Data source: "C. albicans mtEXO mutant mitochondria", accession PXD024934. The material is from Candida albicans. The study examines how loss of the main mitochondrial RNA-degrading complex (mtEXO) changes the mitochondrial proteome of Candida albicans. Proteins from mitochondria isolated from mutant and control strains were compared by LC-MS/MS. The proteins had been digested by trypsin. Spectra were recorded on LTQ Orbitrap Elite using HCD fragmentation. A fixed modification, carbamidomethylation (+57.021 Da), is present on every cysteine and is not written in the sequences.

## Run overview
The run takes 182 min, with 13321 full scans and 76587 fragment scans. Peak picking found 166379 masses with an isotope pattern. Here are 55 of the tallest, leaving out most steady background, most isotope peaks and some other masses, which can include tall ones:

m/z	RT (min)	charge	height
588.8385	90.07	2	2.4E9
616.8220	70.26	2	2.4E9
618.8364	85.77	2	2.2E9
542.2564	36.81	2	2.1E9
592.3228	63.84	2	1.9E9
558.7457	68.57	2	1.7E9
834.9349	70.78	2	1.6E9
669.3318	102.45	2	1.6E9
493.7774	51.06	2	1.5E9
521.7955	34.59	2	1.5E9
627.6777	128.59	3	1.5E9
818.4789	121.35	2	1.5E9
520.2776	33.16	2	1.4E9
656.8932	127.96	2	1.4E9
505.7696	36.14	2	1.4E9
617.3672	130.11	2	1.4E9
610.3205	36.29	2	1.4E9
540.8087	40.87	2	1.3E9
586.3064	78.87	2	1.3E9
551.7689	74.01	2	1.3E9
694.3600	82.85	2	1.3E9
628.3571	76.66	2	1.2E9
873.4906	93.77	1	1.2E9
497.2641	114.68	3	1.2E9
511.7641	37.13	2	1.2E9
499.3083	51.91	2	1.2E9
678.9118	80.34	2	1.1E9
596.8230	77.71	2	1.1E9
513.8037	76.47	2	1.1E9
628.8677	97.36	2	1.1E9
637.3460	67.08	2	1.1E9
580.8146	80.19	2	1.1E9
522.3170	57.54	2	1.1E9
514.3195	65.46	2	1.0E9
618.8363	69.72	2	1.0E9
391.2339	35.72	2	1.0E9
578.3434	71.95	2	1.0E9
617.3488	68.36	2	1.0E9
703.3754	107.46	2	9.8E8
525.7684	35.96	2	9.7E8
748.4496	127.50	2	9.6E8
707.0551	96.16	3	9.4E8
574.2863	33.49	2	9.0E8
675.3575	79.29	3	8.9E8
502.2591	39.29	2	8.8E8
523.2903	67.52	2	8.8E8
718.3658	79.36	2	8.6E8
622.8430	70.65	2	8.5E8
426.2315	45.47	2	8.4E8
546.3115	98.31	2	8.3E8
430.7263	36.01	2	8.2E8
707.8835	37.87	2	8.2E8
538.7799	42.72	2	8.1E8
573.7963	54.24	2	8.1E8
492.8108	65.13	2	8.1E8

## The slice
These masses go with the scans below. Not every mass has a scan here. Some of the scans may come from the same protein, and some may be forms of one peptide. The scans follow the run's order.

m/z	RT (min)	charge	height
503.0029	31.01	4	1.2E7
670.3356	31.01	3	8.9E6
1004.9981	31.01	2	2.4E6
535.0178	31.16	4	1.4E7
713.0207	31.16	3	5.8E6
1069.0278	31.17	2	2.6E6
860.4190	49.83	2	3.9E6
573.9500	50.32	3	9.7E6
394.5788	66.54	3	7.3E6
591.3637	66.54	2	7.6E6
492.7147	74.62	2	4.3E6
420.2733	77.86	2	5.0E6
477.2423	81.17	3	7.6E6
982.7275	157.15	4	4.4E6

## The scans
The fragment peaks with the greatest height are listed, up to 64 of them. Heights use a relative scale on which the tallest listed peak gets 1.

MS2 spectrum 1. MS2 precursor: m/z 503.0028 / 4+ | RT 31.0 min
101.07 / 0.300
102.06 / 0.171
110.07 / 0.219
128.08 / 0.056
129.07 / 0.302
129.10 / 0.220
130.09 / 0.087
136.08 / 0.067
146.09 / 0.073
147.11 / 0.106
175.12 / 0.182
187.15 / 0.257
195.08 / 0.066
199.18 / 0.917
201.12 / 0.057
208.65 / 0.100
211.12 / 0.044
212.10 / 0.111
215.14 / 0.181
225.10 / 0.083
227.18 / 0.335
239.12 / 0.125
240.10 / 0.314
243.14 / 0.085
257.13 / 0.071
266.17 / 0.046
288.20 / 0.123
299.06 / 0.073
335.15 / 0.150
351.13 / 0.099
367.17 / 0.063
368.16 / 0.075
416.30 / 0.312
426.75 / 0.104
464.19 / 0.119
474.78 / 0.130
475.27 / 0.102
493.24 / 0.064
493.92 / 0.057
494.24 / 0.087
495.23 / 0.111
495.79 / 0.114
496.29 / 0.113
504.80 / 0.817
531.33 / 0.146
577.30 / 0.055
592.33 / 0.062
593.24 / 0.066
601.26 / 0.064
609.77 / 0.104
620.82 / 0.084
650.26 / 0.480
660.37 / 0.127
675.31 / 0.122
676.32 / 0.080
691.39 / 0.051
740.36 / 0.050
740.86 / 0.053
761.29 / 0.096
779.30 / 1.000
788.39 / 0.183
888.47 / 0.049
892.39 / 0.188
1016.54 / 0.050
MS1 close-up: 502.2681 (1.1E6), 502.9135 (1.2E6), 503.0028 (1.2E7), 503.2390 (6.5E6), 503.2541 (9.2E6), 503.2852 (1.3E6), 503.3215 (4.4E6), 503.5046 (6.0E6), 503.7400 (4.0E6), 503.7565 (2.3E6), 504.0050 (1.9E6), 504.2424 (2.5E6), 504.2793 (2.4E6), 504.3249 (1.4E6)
Match: QQQQQQSHQDLEDLRK 99%
From: Mitochondrial inner-membrane-bound regulator family protein (FOB64_006670, A0A8H6BTY8)
Interpreted peaks:
101.07 / 0.300 "a1"
102.06 / 0.171 "immonium E"
110.07 / 0.219 "immonium H"
128.08 / 0.056 "?"
129.07 / 0.302 "?"
129.10 / 0.220 "y1-H2O"
130.09 / 0.087 "y1-NH3"
136.08 / 0.067 "?"
146.09 / 0.073 "?"
147.11 / 0.106 "y1"
175.12 / 0.182 "?"
187.15 / 0.257 "?"
195.08 / 0.066 "?"
199.18 / 0.917 "?"
201.12 / 0.057 "?"
208.65 / 0.100 "y3++"
211.12 / 0.044 "?"
212.10 / 0.111 "?"
215.14 / 0.181 "?"
225.10 / 0.083 "?"
227.18 / 0.335 "?"
239.12 / 0.125 "b2-H2O"
240.10 / 0.314 "b2-NH3"
243.14 / 0.085 "?"
257.13 / 0.071 "b2"
266.17 / 0.046 "y4++"
288.20 / 0.123 "?"
299.06 / 0.073 "?"
335.15 / 0.150 "?"
351.13 / 0.099 "?"
367.17 / 0.063 "b3-H2O"
368.16 / 0.075 "b3-NH3"
416.30 / 0.312 "y3"
426.75 / 0.104 "?"
464.19 / 0.119 "?"
474.78 / 0.130 "?"
475.27 / 0.102 "?"
493.24 / 0.064 "?"
493.92 / 0.057 "?"
494.24 / 0.087 "?"
495.23 / 0.111 "b4-H2O"
495.79 / 0.114 "?"
496.29 / 0.113 "?"
504.80 / 0.817 "?"
531.33 / 0.146 "y4"
577.30 / 0.055 "y9++"
592.33 / 0.062 "?"
593.24 / 0.066 "?"
601.26 / 0.064 "?"
609.77 / 0.104 "b10-H2O++"
620.82 / 0.084 "y10++"
650.26 / 0.480 "?"
660.37 / 0.127 "y5"
675.31 / 0.122 "b11++"
676.32 / 0.080 "?"
691.39 / 0.051 "?"
740.36 / 0.050 "y12-NH3++"
740.86 / 0.053 "y12-NH3++ isotope"
761.29 / 0.096 "?"
779.30 / 1.000 "?"
788.39 / 0.183 "?"
888.47 / 0.049 "y7"
892.39 / 0.188 "?"
1016.54 / 0.050 "y8"

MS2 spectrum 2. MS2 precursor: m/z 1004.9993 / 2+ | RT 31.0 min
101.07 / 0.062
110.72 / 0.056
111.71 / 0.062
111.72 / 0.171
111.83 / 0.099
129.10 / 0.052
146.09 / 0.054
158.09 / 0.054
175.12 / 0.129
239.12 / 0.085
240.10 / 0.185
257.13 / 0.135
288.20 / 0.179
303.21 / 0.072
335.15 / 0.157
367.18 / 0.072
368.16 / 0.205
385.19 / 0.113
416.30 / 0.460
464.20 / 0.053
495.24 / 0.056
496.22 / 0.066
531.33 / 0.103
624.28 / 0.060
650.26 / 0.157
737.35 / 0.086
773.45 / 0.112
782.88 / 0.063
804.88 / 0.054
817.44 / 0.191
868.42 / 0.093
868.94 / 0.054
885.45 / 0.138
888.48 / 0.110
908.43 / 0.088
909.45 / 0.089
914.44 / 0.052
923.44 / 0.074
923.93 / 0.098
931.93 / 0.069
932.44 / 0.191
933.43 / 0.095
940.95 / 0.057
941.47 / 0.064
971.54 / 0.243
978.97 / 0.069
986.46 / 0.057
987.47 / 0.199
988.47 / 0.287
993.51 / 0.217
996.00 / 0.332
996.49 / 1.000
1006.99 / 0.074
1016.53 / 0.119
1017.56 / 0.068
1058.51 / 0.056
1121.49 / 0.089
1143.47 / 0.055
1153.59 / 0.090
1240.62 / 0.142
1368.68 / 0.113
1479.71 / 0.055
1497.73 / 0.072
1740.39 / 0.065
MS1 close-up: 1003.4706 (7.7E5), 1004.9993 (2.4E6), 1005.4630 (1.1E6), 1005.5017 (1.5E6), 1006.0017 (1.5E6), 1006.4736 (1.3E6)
Same neutral mass as scan 1, in a different charge state and at about the same time. Recurring here: scan 1's b2, y3, y4, y7 and y8.
Match: QQQQQQSHQDLEDLRK 99%
From: Mitochondrial inner-membrane-bound regulator family protein (FOB64_006670, A0A8H6BTY8)
Interpreted peaks:
101.07 / 0.062 "a1"
110.72 / 0.056 "?"
111.71 / 0.062 "?"
111.72 / 0.171 "?"
111.83 / 0.099 "?"
129.10 / 0.052 "y1-H2O"
146.09 / 0.054 "?"
158.09 / 0.054 "?"
175.12 / 0.129 "?"
239.12 / 0.085 "b2-H2O"
240.10 / 0.185 "b2-NH3"
257.13 / 0.135 "b2"
288.20 / 0.179 "?"
303.21 / 0.072 "y2"
335.15 / 0.157 "?"
367.18 / 0.072 "b3-H2O"
368.16 / 0.205 "b3-NH3"
385.19 / 0.113 "b3"
416.30 / 0.460 "y3"
464.20 / 0.053 "?"
495.24 / 0.056 "b4-H2O"
496.22 / 0.066 "b4-NH3"
531.33 / 0.103 "y4"
624.28 / 0.060 "b5-NH3"
650.26 / 0.157 "?"
737.35 / 0.086 "?"
773.45 / 0.112 "y6"
782.88 / 0.063 "?"
804.88 / 0.054 "?"
817.44 / 0.191 "?"
868.42 / 0.093 "y14-NH3++"
868.94 / 0.054 "?"
885.45 / 0.138 "?"
888.48 / 0.110 "y7"
908.43 / 0.088 "?"
909.45 / 0.089 "?"
914.44 / 0.052 "?"
923.44 / 0.074 "b15-NH3++"
923.93 / 0.098 "?"
931.93 / 0.069 "b15++"
932.44 / 0.191 "y15-NH3++"
933.43 / 0.095 "?"
940.95 / 0.057 "y15++"
941.47 / 0.064 "?"
971.54 / 0.243 "?"
978.97 / 0.069 "?"
986.46 / 0.057 "?"
987.47 / 0.199 "?"
988.47 / 0.287 "?"
993.51 / 0.217 "?"
996.00 / 0.332 "prec-H2O++"
996.49 / 1.000 "prec-NH3++"
1006.99 / 0.074 "?"
1016.53 / 0.119 "y8"
1017.56 / 0.068 "?"
1058.51 / 0.056 "?"
1121.49 / 0.089 "b9"
1143.47 / 0.055 "?"
1153.59 / 0.090 "y9"
1240.62 / 0.142 "y10"
1368.68 / 0.113 "y11"
1479.71 / 0.055 "y12-NH3"
1497.73 / 0.072 "?"
1740.39 / 0.065 "?"

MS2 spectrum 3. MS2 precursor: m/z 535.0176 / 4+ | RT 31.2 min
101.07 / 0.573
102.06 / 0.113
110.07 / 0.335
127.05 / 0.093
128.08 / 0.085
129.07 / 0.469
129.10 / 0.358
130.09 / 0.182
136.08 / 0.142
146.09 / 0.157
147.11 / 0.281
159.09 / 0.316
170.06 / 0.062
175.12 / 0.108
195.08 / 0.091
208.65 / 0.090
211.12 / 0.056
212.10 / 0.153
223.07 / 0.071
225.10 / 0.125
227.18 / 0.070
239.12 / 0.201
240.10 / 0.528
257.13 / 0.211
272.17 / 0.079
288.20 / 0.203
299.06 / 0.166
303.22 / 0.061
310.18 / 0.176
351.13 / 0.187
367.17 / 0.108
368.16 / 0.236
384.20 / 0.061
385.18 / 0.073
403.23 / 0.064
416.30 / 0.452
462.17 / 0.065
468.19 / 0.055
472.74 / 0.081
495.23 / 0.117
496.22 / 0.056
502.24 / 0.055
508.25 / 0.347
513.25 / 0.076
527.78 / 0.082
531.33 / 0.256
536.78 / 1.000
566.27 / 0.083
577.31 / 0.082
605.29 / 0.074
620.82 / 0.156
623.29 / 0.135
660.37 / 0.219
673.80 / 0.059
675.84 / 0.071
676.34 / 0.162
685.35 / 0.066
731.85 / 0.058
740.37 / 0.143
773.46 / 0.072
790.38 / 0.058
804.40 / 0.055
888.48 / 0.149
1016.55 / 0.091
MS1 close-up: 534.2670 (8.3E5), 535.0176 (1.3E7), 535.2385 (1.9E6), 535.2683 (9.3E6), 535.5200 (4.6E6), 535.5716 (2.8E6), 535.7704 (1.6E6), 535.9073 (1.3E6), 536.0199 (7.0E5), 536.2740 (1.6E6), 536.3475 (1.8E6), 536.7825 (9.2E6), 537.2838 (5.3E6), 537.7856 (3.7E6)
Against scan 2, the neutral mass is about 128.06 Da heavier. The peaks in common include scan 2's b2, b3, y2, y3, y4, y6, y7 and y8.
Match: QQQQQQQSHQDLEDLRK 99%
From: Mitochondrial inner-membrane-bound regulator family protein (FOB64_006670, A0A8H6BTY8)
Interpreted peaks:
101.07 / 0.573 "a1"
102.06 / 0.113 "immonium E"
110.07 / 0.335 "immonium H"
127.05 / 0.093 "?"
128.08 / 0.085 "?"
129.07 / 0.469 "?"
129.10 / 0.358 "y1-H2O"
130.09 / 0.182 "y1-NH3"
136.08 / 0.142 "?"
146.09 / 0.157 "?"
147.11 / 0.281 "y1"
159.09 / 0.316 "?"
170.06 / 0.062 "?"
175.12 / 0.108 "?"
195.08 / 0.091 "?"
208.65 / 0.090 "y3++"
211.12 / 0.056 "?"
212.10 / 0.153 "?"
223.07 / 0.071 "?"
225.10 / 0.125 "internal SH"
227.18 / 0.070 "?"
239.12 / 0.201 "b2-H2O"
240.10 / 0.528 "b2-NH3"
257.13 / 0.211 "b2"
272.17 / 0.079 "?"
288.20 / 0.203 "?"
299.06 / 0.166 "?"
303.22 / 0.061 "y2"
310.18 / 0.176 "?"
351.13 / 0.187 "?"
367.17 / 0.108 "b3-H2O"
368.16 / 0.236 "b3-NH3"
384.20 / 0.061 "?"
385.18 / 0.073 "b3"
403.23 / 0.064 "?"
416.30 / 0.452 "y3"
462.17 / 0.065 "?"
468.19 / 0.055 "internal SHQD"
472.74 / 0.081 "?"
495.23 / 0.117 "b4-H2O"
496.22 / 0.056 "?"
502.24 / 0.055 "?"
508.25 / 0.347 "?"
513.25 / 0.076 "?"
527.78 / 0.082 "?"
531.33 / 0.256 "y4"
536.78 / 1.000 "?"
566.27 / 0.083 "?"
577.31 / 0.082 "y9++"
605.29 / 0.074 "?"
620.82 / 0.156 "y10++"
623.29 / 0.135 "b5-H2O"
660.37 / 0.219 "y5"
673.80 / 0.059 "b11-H2O++"
675.84 / 0.071 "y11-H2O++"
676.34 / 0.162 "y11-NH3++"
685.35 / 0.066 "?"
731.85 / 0.058 "?"
740.37 / 0.143 "y12-NH3++"
773.46 / 0.072 "y6"
790.38 / 0.058 "?"
804.40 / 0.055 "y13-NH3++"
888.48 / 0.149 "y7"
1016.55 / 0.091 "y8"

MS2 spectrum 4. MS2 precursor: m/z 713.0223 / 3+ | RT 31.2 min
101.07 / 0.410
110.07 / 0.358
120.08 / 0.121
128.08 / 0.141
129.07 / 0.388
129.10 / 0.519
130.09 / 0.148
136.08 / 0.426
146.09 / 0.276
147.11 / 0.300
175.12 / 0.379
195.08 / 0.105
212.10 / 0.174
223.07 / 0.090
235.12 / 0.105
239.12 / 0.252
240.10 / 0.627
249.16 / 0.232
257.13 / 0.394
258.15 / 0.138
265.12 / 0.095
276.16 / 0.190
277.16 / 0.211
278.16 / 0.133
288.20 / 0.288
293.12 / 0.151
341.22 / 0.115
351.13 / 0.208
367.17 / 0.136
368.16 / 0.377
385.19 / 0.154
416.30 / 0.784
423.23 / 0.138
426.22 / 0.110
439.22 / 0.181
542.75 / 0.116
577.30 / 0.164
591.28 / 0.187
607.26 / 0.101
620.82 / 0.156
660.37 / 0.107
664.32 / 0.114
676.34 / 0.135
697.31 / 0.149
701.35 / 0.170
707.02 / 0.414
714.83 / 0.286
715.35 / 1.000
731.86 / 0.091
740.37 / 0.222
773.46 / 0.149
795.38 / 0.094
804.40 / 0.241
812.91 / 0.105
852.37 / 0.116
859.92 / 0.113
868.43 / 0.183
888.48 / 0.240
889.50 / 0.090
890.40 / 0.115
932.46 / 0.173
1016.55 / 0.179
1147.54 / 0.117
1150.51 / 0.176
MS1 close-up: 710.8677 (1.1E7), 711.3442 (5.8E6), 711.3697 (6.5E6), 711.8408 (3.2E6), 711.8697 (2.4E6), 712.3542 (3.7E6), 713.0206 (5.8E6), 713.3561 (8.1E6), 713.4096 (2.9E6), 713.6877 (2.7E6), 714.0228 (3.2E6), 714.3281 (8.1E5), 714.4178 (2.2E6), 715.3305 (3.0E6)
The same neutral mass as scan 3, at another charge and at about the same time. The peaks in common include that scan's y1, y3, y5, y6, y7, y8, y9++ and y10++.
Match: QQQQQQQSHQDLEDLRK 99%
From: Mitochondrial inner-membrane-bound regulator family protein (FOB64_006670, A0A8H6BTY8)
Interpreted peaks:
101.07 / 0.410 "a1"
110.07 / 0.358 "immonium H"
120.08 / 0.121 "?"
128.08 / 0.141 "?"
129.07 / 0.388 "?"
129.10 / 0.519 "y1-H2O"
130.09 / 0.148 "y1-NH3"
136.08 / 0.426 "?"
146.09 / 0.276 "?"
147.11 / 0.300 "y1"
175.12 / 0.379 "?"
195.08 / 0.105 "?"
212.10 / 0.174 "?"
223.07 / 0.090 "?"
235.12 / 0.105 "?"
239.12 / 0.252 "b2-H2O"
240.10 / 0.627 "b2-NH3"
249.16 / 0.232 "?"
257.13 / 0.394 "b2"
258.15 / 0.138 "?"
265.12 / 0.095 "?"
276.16 / 0.190 "?"
277.16 / 0.211 "?"
278.16 / 0.133 "?"
288.20 / 0.288 "?"
293.12 / 0.151 "?"
341.22 / 0.115 "?"
351.13 / 0.208 "?"
367.17 / 0.136 "b3-H2O"
368.16 / 0.377 "b3-NH3"
385.19 / 0.154 "b3"
416.30 / 0.784 "y3"
423.23 / 0.138 "?"
426.22 / 0.110 "?"
439.22 / 0.181 "?"
542.75 / 0.116 "?"
577.30 / 0.164 "y9++"
591.28 / 0.187 "?"
607.26 / 0.101 "?"
620.82 / 0.156 "y10++"
660.37 / 0.107 "y5"
664.32 / 0.114 "?"
676.34 / 0.135 "y11-NH3++"
697.31 / 0.149 "?"
701.35 / 0.170 "?"
707.02 / 0.414 "prec-H2O+++"
714.83 / 0.286 "?"
715.35 / 1.000 "?"
731.86 / 0.091 "?"
740.37 / 0.222 "y12-NH3++"
773.46 / 0.149 "y6"
795.38 / 0.094 "?"
804.40 / 0.241 "y13-NH3++"
812.91 / 0.105 "y13++"
852.37 / 0.116 "b14-H2O++"
859.92 / 0.113 "?"
868.43 / 0.183 "y14-NH3++"
888.48 / 0.240 "y7"
889.50 / 0.090 "?"
890.40 / 0.115 "?"
932.46 / 0.173 "y15-NH3++"
1016.55 / 0.179 "y8"
1147.54 / 0.117 "?"
1150.51 / 0.176 "?"

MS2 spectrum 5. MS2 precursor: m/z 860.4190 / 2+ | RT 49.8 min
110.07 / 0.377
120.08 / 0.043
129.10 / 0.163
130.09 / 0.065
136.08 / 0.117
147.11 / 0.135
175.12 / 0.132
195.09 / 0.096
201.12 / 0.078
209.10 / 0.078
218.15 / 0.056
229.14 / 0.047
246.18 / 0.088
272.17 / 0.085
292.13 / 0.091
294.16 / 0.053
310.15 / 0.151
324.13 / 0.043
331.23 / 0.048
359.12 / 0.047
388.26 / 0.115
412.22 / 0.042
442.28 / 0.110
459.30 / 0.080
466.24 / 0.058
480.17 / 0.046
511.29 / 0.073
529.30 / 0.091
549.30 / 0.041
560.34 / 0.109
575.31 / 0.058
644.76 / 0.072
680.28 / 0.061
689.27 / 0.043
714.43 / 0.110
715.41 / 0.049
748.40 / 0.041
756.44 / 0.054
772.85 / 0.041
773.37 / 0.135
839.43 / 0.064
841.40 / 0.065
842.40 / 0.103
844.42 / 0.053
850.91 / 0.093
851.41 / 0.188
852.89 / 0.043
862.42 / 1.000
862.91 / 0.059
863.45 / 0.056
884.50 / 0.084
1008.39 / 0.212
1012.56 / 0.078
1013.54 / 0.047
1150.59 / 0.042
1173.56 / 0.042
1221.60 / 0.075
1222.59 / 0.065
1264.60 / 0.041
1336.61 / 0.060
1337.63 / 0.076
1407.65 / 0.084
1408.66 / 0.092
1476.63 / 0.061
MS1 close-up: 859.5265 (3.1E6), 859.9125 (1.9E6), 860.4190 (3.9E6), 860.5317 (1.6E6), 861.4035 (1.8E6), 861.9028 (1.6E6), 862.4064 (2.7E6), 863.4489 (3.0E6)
Match: QYYDHQQSLNPGIR picked at isotope +1 95%
From: Mitochondrial inner-membrane-bound regulator family protein (FOB64_006670, A0A8H6BTY8)
Interpreted peaks:
110.07 / 0.377 "immonium H"
120.08 / 0.043 "?"
129.10 / 0.163 "?"
130.09 / 0.065 "?"
136.08 / 0.117 "immonium Y"
147.11 / 0.135 "?"
175.12 / 0.132 "y1"
195.09 / 0.096 "?"
201.12 / 0.078 "?"
209.10 / 0.078 "?"
218.15 / 0.056 "?"
229.14 / 0.047 "?"
246.18 / 0.088 "?"
272.17 / 0.085 "?"
292.13 / 0.091 "b2"
294.16 / 0.053 "?"
310.15 / 0.151 "?"
324.13 / 0.043 "?"
331.23 / 0.048 "?"
359.12 / 0.047 "?"
388.26 / 0.115 "?"
412.22 / 0.042 "internal SLNP"
442.28 / 0.110 "y4"
459.30 / 0.080 "?"
466.24 / 0.058 "?"
480.17 / 0.046 "?"
511.29 / 0.073 "?"
529.30 / 0.091 "?"
549.30 / 0.041 "?"
560.34 / 0.109 "?"
575.31 / 0.058 "y10++"
644.76 / 0.072 "?"
680.28 / 0.061 "?"
689.27 / 0.043 "b5-H2O"
714.43 / 0.110 "?"
715.41 / 0.049 "?"
748.40 / 0.041 "?"
756.44 / 0.054 "y7"
772.85 / 0.041 "?"
773.37 / 0.135 "?"
839.43 / 0.064 "?"
841.40 / 0.065 "?"
842.40 / 0.103 "?"
844.42 / 0.053 "?"
850.91 / 0.093 "prec-H2O++"
851.41 / 0.188 "prec-NH3++"
852.89 / 0.043 "?"
862.42 / 1.000 "?"
862.91 / 0.059 "?"
863.45 / 0.056 "?"
884.50 / 0.084 "y8"
1008.39 / 0.212 "?"
1012.56 / 0.078 "y9"
1013.54 / 0.047 "?"
1150.59 / 0.042 "?"
1173.56 / 0.042 "?"
1221.60 / 0.075 "?"
1222.59 / 0.065 "?"
1264.60 / 0.041 "?"
1336.61 / 0.060 "?"
1337.63 / 0.076 "?"
1407.65 / 0.084 "?"
1408.66 / 0.092 "?"
1476.63 / 0.061 "?"

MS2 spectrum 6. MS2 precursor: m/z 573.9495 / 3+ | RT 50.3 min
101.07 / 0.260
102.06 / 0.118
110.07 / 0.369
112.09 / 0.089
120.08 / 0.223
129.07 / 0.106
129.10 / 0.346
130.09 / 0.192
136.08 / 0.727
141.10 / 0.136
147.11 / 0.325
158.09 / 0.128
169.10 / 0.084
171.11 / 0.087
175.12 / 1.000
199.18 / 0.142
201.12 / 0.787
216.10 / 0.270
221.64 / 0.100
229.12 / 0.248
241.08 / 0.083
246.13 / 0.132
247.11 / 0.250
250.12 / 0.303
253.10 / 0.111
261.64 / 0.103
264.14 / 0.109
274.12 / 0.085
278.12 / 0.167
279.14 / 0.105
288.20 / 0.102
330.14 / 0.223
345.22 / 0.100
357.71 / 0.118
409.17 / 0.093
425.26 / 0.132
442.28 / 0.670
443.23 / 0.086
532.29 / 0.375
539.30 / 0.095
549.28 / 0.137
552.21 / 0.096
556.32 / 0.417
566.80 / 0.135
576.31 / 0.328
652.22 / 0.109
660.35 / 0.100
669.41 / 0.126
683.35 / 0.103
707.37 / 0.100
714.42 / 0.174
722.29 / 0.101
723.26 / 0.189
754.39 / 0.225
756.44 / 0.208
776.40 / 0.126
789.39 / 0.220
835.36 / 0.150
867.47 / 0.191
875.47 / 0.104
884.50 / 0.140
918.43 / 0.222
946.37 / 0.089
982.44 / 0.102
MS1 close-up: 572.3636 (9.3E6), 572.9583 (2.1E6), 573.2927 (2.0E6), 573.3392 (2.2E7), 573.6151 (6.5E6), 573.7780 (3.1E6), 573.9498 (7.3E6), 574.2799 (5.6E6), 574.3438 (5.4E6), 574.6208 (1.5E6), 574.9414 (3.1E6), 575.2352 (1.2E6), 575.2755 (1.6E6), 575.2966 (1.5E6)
Match: QYYDHQQSLNPGIR picked at isotope +1 99%
From: Mitochondrial inner-membrane-bound regulator family protein (FOB64_006670, A0A8H6BTY8)
Interpreted peaks:
101.07 / 0.260 "a1"
102.06 / 0.118 "?"
110.07 / 0.369 "immonium H"
112.09 / 0.089 "immonium R-NH3"
120.08 / 0.223 "?"
129.07 / 0.106 "?"
129.10 / 0.346 "?"
130.09 / 0.192 "?"
136.08 / 0.727 "immonium Y"
141.10 / 0.136 "?"
147.11 / 0.325 "?"
158.09 / 0.128 "y1-NH3"
169.10 / 0.084 "?"
171.11 / 0.087 "internal GI"
175.12 / 1.000 "y1"
199.18 / 0.142 "?"
201.12 / 0.787 "internal SL"
216.10 / 0.270 "internal QS"
221.64 / 0.100 "y4++"
229.12 / 0.248 "?"
241.08 / 0.083 "?"
246.13 / 0.132 "?"
247.11 / 0.250 "?"
250.12 / 0.303 "?"
253.10 / 0.111 "internal DH"
261.64 / 0.103 "?"
264.14 / 0.109 "a2"
274.12 / 0.085 "b2-H2O"
278.12 / 0.167 "?"
279.14 / 0.105 "?"
288.20 / 0.102 "y2"
330.14 / 0.223 "?"
345.22 / 0.100 "?"
357.71 / 0.118 "?"
409.17 / 0.093 "b6-H2O++"
425.26 / 0.132 "y4-NH3"
442.28 / 0.670 "y4"
443.23 / 0.086 "internal QSLN"
532.29 / 0.375 "?"
539.30 / 0.095 "y5-NH3"
549.28 / 0.137 "?"
552.21 / 0.096 "b4-H2O"
556.32 / 0.417 "y5"
566.80 / 0.135 "y10-NH3++"
576.31 / 0.328 "?"
652.22 / 0.109 "?"
660.35 / 0.100 "?"
669.41 / 0.126 "y6"
683.35 / 0.103 "?"
707.37 / 0.100 "?"
714.42 / 0.174 "?"
722.29 / 0.101 "?"
723.26 / 0.189 "?"
754.39 / 0.225 "?"
756.44 / 0.208 "y7"
776.40 / 0.126 "?"
789.39 / 0.220 "?"
835.36 / 0.150 "?"
867.47 / 0.191 "y8-NH3"
875.47 / 0.104 "?"
884.50 / 0.140 "y8"
918.43 / 0.222 "?"
946.37 / 0.089 "b7-NH3"
982.44 / 0.102 "?"

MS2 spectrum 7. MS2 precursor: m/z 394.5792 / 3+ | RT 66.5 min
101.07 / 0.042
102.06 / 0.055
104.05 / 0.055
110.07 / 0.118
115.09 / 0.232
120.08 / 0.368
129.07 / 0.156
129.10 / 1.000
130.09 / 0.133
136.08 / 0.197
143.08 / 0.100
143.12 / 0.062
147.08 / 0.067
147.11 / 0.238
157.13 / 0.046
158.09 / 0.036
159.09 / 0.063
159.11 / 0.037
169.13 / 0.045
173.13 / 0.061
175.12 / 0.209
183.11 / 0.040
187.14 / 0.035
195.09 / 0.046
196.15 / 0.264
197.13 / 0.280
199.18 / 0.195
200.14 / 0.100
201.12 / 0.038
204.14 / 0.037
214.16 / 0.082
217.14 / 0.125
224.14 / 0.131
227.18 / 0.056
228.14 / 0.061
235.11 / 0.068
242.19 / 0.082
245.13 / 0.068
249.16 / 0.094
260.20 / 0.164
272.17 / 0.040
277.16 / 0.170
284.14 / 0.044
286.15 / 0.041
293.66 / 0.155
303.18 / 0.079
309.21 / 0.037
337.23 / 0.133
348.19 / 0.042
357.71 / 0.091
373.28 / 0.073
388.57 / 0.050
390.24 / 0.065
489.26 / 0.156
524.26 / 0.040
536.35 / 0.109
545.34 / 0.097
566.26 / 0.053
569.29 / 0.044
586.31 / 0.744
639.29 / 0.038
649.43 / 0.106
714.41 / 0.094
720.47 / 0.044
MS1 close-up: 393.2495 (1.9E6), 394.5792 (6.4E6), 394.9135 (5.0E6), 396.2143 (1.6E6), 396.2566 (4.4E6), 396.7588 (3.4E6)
Match: QILLKPWQR 99%
From: Mitochondrial inner-membrane-bound regulator family protein (FOB64_006670, A0A8H6BTY8)
Interpreted peaks:
101.07 / 0.042 "a1"
102.06 / 0.055 "?"
104.05 / 0.055 "?"
110.07 / 0.118 "?"
115.09 / 0.232 "?"
120.08 / 0.368 "?"
129.07 / 0.156 "?"
129.10 / 1.000 "?"
130.09 / 0.133 "?"
136.08 / 0.197 "?"
143.08 / 0.100 "?"
143.12 / 0.062 "?"
147.08 / 0.067 "?"
147.11 / 0.238 "?"
157.13 / 0.046 "?"
158.09 / 0.036 "y1-NH3"
159.09 / 0.063 "immonium W"
159.11 / 0.037 "?"
169.13 / 0.045 "?"
173.13 / 0.061 "?"
175.12 / 0.209 "y1"
183.11 / 0.040 "?"
187.14 / 0.035 "?"
195.09 / 0.046 "?"
196.15 / 0.264 "?"
197.13 / 0.280 "?"
199.18 / 0.195 "?"
200.14 / 0.100 "?"
201.12 / 0.038 "?"
204.14 / 0.037 "?"
214.16 / 0.082 "a2"
217.14 / 0.125 "?"
224.14 / 0.131 "b2-H2O"
227.18 / 0.056 "?"
228.14 / 0.061 "?"
235.11 / 0.068 "?"
242.19 / 0.082 "?"
245.13 / 0.068 "y3++"
249.16 / 0.094 "?"
260.20 / 0.164 "?"
272.17 / 0.040 "?"
277.16 / 0.170 "?"
284.14 / 0.044 "?"
286.15 / 0.041 "y2-NH3"
293.66 / 0.155 "y4++"
303.18 / 0.079 "y2"
309.21 / 0.037 "?"
337.23 / 0.133 "b3-H2O"
348.19 / 0.042 "?"
357.71 / 0.091 "y5++"
373.28 / 0.073 "?"
388.57 / 0.050 "prec-H2O+++"
390.24 / 0.065 "?"
489.26 / 0.156 "y3"
524.26 / 0.040 "?"
536.35 / 0.109 "?"
545.34 / 0.097 "?"
566.26 / 0.053 "?"
569.29 / 0.044 "y4-NH3"
586.31 / 0.744 "y4"
639.29 / 0.038 "?"
649.43 / 0.106 "?"
714.41 / 0.094 "y5"
720.47 / 0.044 "?"

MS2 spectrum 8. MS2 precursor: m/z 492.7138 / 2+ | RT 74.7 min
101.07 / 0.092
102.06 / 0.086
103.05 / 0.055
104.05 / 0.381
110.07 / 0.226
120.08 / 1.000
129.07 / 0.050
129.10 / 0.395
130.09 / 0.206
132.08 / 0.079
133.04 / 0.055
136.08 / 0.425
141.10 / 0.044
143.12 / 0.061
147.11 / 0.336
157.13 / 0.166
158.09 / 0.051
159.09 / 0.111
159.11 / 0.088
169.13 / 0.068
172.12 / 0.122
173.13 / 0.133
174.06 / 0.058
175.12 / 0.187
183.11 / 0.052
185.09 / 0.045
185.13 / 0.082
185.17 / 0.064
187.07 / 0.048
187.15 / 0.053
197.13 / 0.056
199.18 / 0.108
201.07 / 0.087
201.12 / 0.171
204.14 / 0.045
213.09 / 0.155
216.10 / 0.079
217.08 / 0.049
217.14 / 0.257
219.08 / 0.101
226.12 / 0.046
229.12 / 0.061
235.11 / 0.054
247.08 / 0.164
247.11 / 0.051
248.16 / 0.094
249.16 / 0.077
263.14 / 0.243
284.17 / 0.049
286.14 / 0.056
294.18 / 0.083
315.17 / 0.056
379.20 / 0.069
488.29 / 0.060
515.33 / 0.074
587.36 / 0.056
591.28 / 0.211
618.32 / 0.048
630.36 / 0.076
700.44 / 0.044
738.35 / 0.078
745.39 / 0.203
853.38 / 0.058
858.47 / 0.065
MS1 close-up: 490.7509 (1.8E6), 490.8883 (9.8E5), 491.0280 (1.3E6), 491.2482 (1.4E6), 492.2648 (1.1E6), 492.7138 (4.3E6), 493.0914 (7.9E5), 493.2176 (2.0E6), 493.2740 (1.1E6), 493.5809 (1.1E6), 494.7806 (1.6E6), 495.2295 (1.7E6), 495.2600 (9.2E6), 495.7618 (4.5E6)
Match: MDFPDMTK 99%
From: Mitochondrial inner-membrane-bound regulator family protein (FOB64_006670, A0A8H6BTY8)
Interpreted peaks:
101.07 / 0.092 "?"
102.06 / 0.086 "?"
103.05 / 0.055 "?"
104.05 / 0.381 "immonium M"
110.07 / 0.226 "?"
120.08 / 1.000 "immonium F"
129.07 / 0.050 "?"
129.10 / 0.395 "y1-H2O"
130.09 / 0.206 "y1-NH3"
132.08 / 0.079 "?"
133.04 / 0.055 "?"
136.08 / 0.425 "?"
141.10 / 0.044 "?"
143.12 / 0.061 "?"
147.11 / 0.336 "y1"
157.13 / 0.166 "?"
158.09 / 0.051 "?"
159.09 / 0.111 "?"
159.11 / 0.088 "?"
169.13 / 0.068 "?"
172.12 / 0.122 "?"
173.13 / 0.133 "?"
174.06 / 0.058 "?"
175.12 / 0.187 "?"
183.11 / 0.052 "?"
185.09 / 0.045 "?"
185.13 / 0.082 "?"
185.17 / 0.064 "?"
187.07 / 0.048 "?"
187.15 / 0.053 "?"
197.13 / 0.056 "?"
199.18 / 0.108 "?"
201.07 / 0.087 "?"
201.12 / 0.171 "?"
204.14 / 0.045 "?"
213.09 / 0.155 "?"
216.10 / 0.079 "?"
217.08 / 0.049 "?"
217.14 / 0.257 "?"
219.08 / 0.101 "a2"
226.12 / 0.046 "?"
229.12 / 0.061 "?"
235.11 / 0.054 "?"
247.08 / 0.164 "b2"
247.11 / 0.051 "?"
248.16 / 0.094 "y2"
249.16 / 0.077 "?"
263.14 / 0.243 "?"
284.17 / 0.049 "?"
286.14 / 0.056 "?"
294.18 / 0.083 "?"
315.17 / 0.056 "?"
379.20 / 0.069 "y3"
488.29 / 0.060 "?"
515.33 / 0.074 "?"
587.36 / 0.056 "?"
591.28 / 0.211 "y5"
618.32 / 0.048 "?"
630.36 / 0.076 "?"
700.44 / 0.044 "?"
738.35 / 0.078 "y6"
745.39 / 0.203 "?"
853.38 / 0.058 "y7"
858.47 / 0.065 "?"

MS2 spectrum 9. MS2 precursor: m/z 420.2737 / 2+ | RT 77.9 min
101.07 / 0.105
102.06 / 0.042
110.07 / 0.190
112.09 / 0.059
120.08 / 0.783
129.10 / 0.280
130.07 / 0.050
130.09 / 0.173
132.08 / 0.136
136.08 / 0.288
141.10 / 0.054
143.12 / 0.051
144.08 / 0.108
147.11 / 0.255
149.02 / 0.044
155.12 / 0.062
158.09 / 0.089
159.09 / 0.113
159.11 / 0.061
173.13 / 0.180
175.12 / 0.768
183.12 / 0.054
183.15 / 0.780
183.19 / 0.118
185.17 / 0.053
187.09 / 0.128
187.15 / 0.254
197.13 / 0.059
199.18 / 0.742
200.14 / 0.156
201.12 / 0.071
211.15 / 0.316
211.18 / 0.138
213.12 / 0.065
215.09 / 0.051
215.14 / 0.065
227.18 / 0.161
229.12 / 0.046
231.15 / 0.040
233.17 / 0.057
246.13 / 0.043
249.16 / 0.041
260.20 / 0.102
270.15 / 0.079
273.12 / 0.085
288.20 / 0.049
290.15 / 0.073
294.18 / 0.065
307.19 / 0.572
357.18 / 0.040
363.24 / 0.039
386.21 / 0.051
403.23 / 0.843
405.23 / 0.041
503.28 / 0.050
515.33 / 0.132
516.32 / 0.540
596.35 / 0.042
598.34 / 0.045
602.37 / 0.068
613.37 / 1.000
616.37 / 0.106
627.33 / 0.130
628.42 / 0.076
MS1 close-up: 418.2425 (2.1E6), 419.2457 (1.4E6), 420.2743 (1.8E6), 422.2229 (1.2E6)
Match: LLPIIDR 95%
From: Mitochondrial inner-membrane-bound regulator family protein (FOB64_006670, A0A8H6BTY8)
Interpreted peaks:
101.07 / 0.105 "?"
102.06 / 0.042 "?"
110.07 / 0.190 "?"
112.09 / 0.059 "immonium R-NH3"
120.08 / 0.783 "?"
129.10 / 0.280 "?"
130.07 / 0.050 "?"
130.09 / 0.173 "?"
132.08 / 0.136 "?"
136.08 / 0.288 "?"
141.10 / 0.054 "?"
143.12 / 0.051 "?"
144.08 / 0.108 "?"
147.11 / 0.255 "?"
149.02 / 0.044 "?"
155.12 / 0.062 "?"
158.09 / 0.089 "y1-NH3"
159.09 / 0.113 "?"
159.11 / 0.061 "?"
173.13 / 0.180 "?"
175.12 / 0.768 "y1"
183.12 / 0.054 "?"
183.15 / 0.780 "internal LP-CO"
183.19 / 0.118 "?"
185.17 / 0.053 "?"
187.09 / 0.128 "?"
187.15 / 0.254 "?"
197.13 / 0.059 "?"
199.18 / 0.742 "a2"
200.14 / 0.156 "?"
201.12 / 0.071 "internal ID-CO"
211.15 / 0.316 "internal LP"
211.18 / 0.138 "?"
213.12 / 0.065 "?"
215.09 / 0.051 "?"
215.14 / 0.065 "?"
227.18 / 0.161 "b2"
229.12 / 0.046 "internal ID"
231.15 / 0.040 "?"
233.17 / 0.057 "?"
246.13 / 0.043 "?"
249.16 / 0.041 "?"
260.20 / 0.102 "?"
270.15 / 0.079 "?"
273.12 / 0.085 "y2-NH3"
288.20 / 0.049 "?"
290.15 / 0.073 "y2"
294.18 / 0.065 "?"
307.19 / 0.572 "y5++"
357.18 / 0.040 "?"
363.24 / 0.039 "?"
386.21 / 0.051 "y3-NH3"
403.23 / 0.843 "y3"
405.23 / 0.041 "?"
503.28 / 0.050 "?"
515.33 / 0.132 "?"
516.32 / 0.540 "y4"
596.35 / 0.042 "y5-NH3"
598.34 / 0.045 "?"
602.37 / 0.068 "?"
613.37 / 1.000 "y5"
616.37 / 0.106 "?"
627.33 / 0.130 "?"
628.42 / 0.076 "?"

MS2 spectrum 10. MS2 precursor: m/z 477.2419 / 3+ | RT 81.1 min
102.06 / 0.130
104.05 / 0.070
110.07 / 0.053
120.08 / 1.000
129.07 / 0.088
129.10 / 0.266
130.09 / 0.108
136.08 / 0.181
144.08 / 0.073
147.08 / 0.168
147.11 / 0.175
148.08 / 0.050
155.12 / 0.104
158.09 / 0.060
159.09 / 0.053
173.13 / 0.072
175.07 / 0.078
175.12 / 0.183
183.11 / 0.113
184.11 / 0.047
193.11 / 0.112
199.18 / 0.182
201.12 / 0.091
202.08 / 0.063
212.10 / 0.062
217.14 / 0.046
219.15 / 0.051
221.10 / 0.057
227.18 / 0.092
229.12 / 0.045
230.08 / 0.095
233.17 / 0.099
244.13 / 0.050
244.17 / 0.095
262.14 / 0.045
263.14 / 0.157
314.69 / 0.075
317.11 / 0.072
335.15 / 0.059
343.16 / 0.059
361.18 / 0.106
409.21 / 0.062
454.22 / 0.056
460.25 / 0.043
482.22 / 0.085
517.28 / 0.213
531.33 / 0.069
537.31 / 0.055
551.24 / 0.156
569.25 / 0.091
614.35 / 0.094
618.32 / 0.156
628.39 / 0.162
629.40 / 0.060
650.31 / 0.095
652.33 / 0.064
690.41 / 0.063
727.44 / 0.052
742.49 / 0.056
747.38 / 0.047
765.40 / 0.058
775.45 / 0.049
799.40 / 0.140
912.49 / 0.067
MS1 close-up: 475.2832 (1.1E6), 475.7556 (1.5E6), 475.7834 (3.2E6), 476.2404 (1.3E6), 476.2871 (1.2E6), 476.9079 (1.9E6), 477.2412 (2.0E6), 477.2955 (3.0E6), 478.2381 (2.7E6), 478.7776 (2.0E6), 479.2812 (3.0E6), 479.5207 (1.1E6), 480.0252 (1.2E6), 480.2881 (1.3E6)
Match: SSNDLIFDKFDK picked at isotope +1 99%
From: Mitochondrial inner-membrane-bound regulator family protein (FOB64_006670, A0A8H6BTY8)
Interpreted peaks:
102.06 / 0.130 "?"
104.05 / 0.070 "?"
110.07 / 0.053 "?"
120.08 / 1.000 "immonium F"
129.07 / 0.088 "?"
129.10 / 0.266 "y1-H2O"
130.09 / 0.108 "y1-NH3"
136.08 / 0.181 "?"
144.08 / 0.073 "?"
147.08 / 0.168 "a2"
147.11 / 0.175 "y1"
148.08 / 0.050 "?"
155.12 / 0.104 "?"
158.09 / 0.060 "?"
159.09 / 0.053 "?"
173.13 / 0.072 "?"
175.07 / 0.078 "b2"
175.12 / 0.183 "?"
183.11 / 0.113 "?"
184.11 / 0.047 "?"
193.11 / 0.112 "?"
199.18 / 0.182 "?"
201.12 / 0.091 "?"
202.08 / 0.063 "?"
212.10 / 0.062 "?"
217.14 / 0.046 "?"
219.15 / 0.051 "?"
221.10 / 0.057 "?"
227.18 / 0.092 "?"
229.12 / 0.045 "?"
230.08 / 0.095 "?"
233.17 / 0.099 "?"
244.13 / 0.050 "y2-H2O"
244.17 / 0.095 "?"
262.14 / 0.045 "y2"
263.14 / 0.157 "?"
314.69 / 0.075 "?"
317.11 / 0.072 "internal SND"
335.15 / 0.059 "?"
343.16 / 0.059 "internal NDL"
361.18 / 0.106 "?"
409.21 / 0.062 "y3"
454.22 / 0.056 "?"
460.25 / 0.043 "?"
482.22 / 0.085 "?"
517.28 / 0.213 "?"
531.33 / 0.069 "?"
537.31 / 0.055 "y4"
551.24 / 0.156 "?"
569.25 / 0.091 "?"
614.35 / 0.094 "?"
618.32 / 0.156 "?"
628.39 / 0.162 "?"
629.40 / 0.060 "?"
650.31 / 0.095 "?"
652.33 / 0.064 "y5"
690.41 / 0.063 "?"
727.44 / 0.052 "?"
742.49 / 0.056 "?"
747.38 / 0.047 "?"
765.40 / 0.058 "?"
775.45 / 0.049 "?"
799.40 / 0.140 "y6"
912.49 / 0.067 "y7"

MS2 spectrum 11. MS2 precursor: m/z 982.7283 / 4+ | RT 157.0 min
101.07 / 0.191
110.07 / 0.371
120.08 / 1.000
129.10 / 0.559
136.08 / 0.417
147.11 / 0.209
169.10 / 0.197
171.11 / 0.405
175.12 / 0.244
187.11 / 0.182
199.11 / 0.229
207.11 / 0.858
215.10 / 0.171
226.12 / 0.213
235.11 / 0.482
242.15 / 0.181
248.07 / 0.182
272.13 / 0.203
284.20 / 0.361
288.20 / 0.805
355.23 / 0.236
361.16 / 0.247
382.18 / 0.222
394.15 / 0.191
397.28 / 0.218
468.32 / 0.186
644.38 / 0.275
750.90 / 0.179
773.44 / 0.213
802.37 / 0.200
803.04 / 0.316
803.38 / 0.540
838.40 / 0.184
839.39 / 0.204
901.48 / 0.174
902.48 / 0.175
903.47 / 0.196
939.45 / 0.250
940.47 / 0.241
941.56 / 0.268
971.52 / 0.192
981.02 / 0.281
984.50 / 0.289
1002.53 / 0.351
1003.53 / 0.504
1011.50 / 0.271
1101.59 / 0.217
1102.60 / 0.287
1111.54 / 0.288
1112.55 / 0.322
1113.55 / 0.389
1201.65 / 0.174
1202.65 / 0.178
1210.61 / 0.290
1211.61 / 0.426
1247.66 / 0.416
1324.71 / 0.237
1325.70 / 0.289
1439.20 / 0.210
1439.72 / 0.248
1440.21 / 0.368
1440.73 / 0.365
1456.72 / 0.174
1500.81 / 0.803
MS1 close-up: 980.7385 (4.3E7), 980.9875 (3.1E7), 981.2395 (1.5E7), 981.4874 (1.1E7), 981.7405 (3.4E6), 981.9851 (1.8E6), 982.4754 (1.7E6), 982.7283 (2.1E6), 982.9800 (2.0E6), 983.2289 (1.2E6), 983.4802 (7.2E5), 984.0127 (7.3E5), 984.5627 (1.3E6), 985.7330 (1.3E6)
Match: SFFMDFKPTDNEEGNDIYNSIETYKPLDSVIGIK picked at isotope +1 50%
From: Mitochondrial inner-membrane-bound regulator family protein (FOB64_006670, A0A8H6BTY8), if the peptide is right
Interpreted peaks:
101.07 / 0.191 "?"
110.07 / 0.371 "?"
120.08 / 1.000 "immonium F"
129.10 / 0.559 "y1-H2O"
136.08 / 0.417 "immonium Y"
147.11 / 0.209 "y1"
169.10 / 0.197 "?"
171.11 / 0.405 "?"
175.12 / 0.244 "?"
187.11 / 0.182 "?"
199.11 / 0.229 "?"
207.11 / 0.858 "a2"
215.10 / 0.171 "?"
226.12 / 0.213 "?"
235.11 / 0.482 "b2"
242.15 / 0.181 "?"
248.07 / 0.182 "?"
272.13 / 0.203 "?"
284.20 / 0.361 "?"
288.20 / 0.805 "?"
355.23 / 0.236 "?"
361.16 / 0.247 "?"
382.18 / 0.222 "b3"
394.15 / 0.191 "?"
397.28 / 0.218 "?"
468.32 / 0.186 "?"
644.38 / 0.275 "?"
750.90 / 0.179 "?"
773.44 / 0.213 "?"
802.37 / 0.200 "?"
803.04 / 0.316 "?"
803.38 / 0.540 "?"
838.40 / 0.184 "?"
839.39 / 0.204 "?"
901.48 / 0.174 "?"
902.48 / 0.175 "?"
903.47 / 0.196 "?"
939.45 / 0.250 "?"
940.47 / 0.241 "?"
941.56 / 0.268 "y9"
971.52 / 0.192 "?"
981.02 / 0.281 "?"
984.50 / 0.289 "?"
1002.53 / 0.351 "?"
1003.53 / 0.504 "?"
1011.50 / 0.271 "?"
1101.59 / 0.217 "?"
1102.60 / 0.287 "?"
1111.54 / 0.288 "?"
1112.55 / 0.322 "?"
1113.55 / 0.389 "?"
1201.65 / 0.174 "?"
1202.65 / 0.178 "?"
1210.61 / 0.290 "?"
1211.61 / 0.426 "?"
1247.66 / 0.416 "?"
1324.71 / 0.237 "?"
1325.70 / 0.289 "?"
1439.20 / 0.210 "?"
1439.72 / 0.248 "?"
1440.21 / 0.368 "?"
1440.73 / 0.365 "?"
1456.72 / 0.174 "?"
1500.81 / 0.803 "?"

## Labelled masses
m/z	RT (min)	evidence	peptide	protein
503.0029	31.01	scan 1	QQQQQQSHQDLEDLRK	Mitochondrial inner-membrane-bound regulator family protein (A0A8H6BTY8)
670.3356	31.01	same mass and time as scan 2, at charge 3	QQQQQQSHQDLEDLRK	Mitochondrial inner-membrane-bound regulator family protein (A0A8H6BTY8)
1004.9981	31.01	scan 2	QQQQQQSHQDLEDLRK	Mitochondrial inner-membrane-bound regulator family protein (A0A8H6BTY8)
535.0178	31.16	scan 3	QQQQQQQSHQDLEDLRK	Mitochondrial inner-membrane-bound regulator family protein (A0A8H6BTY8)
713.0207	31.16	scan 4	QQQQQQQSHQDLEDLRK	Mitochondrial inner-membrane-bound regulator family protein (A0A8H6BTY8)
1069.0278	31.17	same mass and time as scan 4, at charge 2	QQQQQQQSHQDLEDLRK	Mitochondrial inner-membrane-bound regulator family protein (A0A8H6BTY8)
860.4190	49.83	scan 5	QYYDHQQSLNPGIR picked at isotope +1	Mitochondrial inner-membrane-bound regulator family protein (A0A8H6BTY8)
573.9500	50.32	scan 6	QYYDHQQSLNPGIR picked at isotope +1	Mitochondrial inner-membrane-bound regulator family protein (A0A8H6BTY8)
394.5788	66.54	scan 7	QILLKPWQR	Mitochondrial inner-membrane-bound regulator family protein (A0A8H6BTY8)
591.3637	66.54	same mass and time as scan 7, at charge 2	QILLKPWQR	Mitochondrial inner-membrane-bound regulator family protein (A0A8H6BTY8)
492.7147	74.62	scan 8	MDFPDMTK	Mitochondrial inner-membrane-bound regulator family protein (A0A8H6BTY8)
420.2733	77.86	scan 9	LLPIIDR	Mitochondrial inner-membrane-bound regulator family protein (A0A8H6BTY8)
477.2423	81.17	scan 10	SSNDLIFDKFDK picked at isotope +1	Mitochondrial inner-membrane-bound regulator family protein (A0A8H6BTY8)
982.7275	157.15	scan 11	SFFMDFKPTDNEEGNDIYNSIETYKPLDSVIGIK picked at isotope +1 (uncertain)	Mitochondrial inner-membrane-bound regulator family protein (A0A8H6BTY8), if the peptide is right

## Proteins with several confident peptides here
- Scans 1, 2, 3, 4, 5, 6, 7, 8, 9 and 10: 7 peptides of Mitochondrial inner-membrane-bound regulator family protein (FOB64_006670, A0A8H6BTY8). These scans cover residues 108-114, 168-181, 220-228, 393-404, 463-470 and 480-496 of its 920 residues. Scan 11 may belong here too.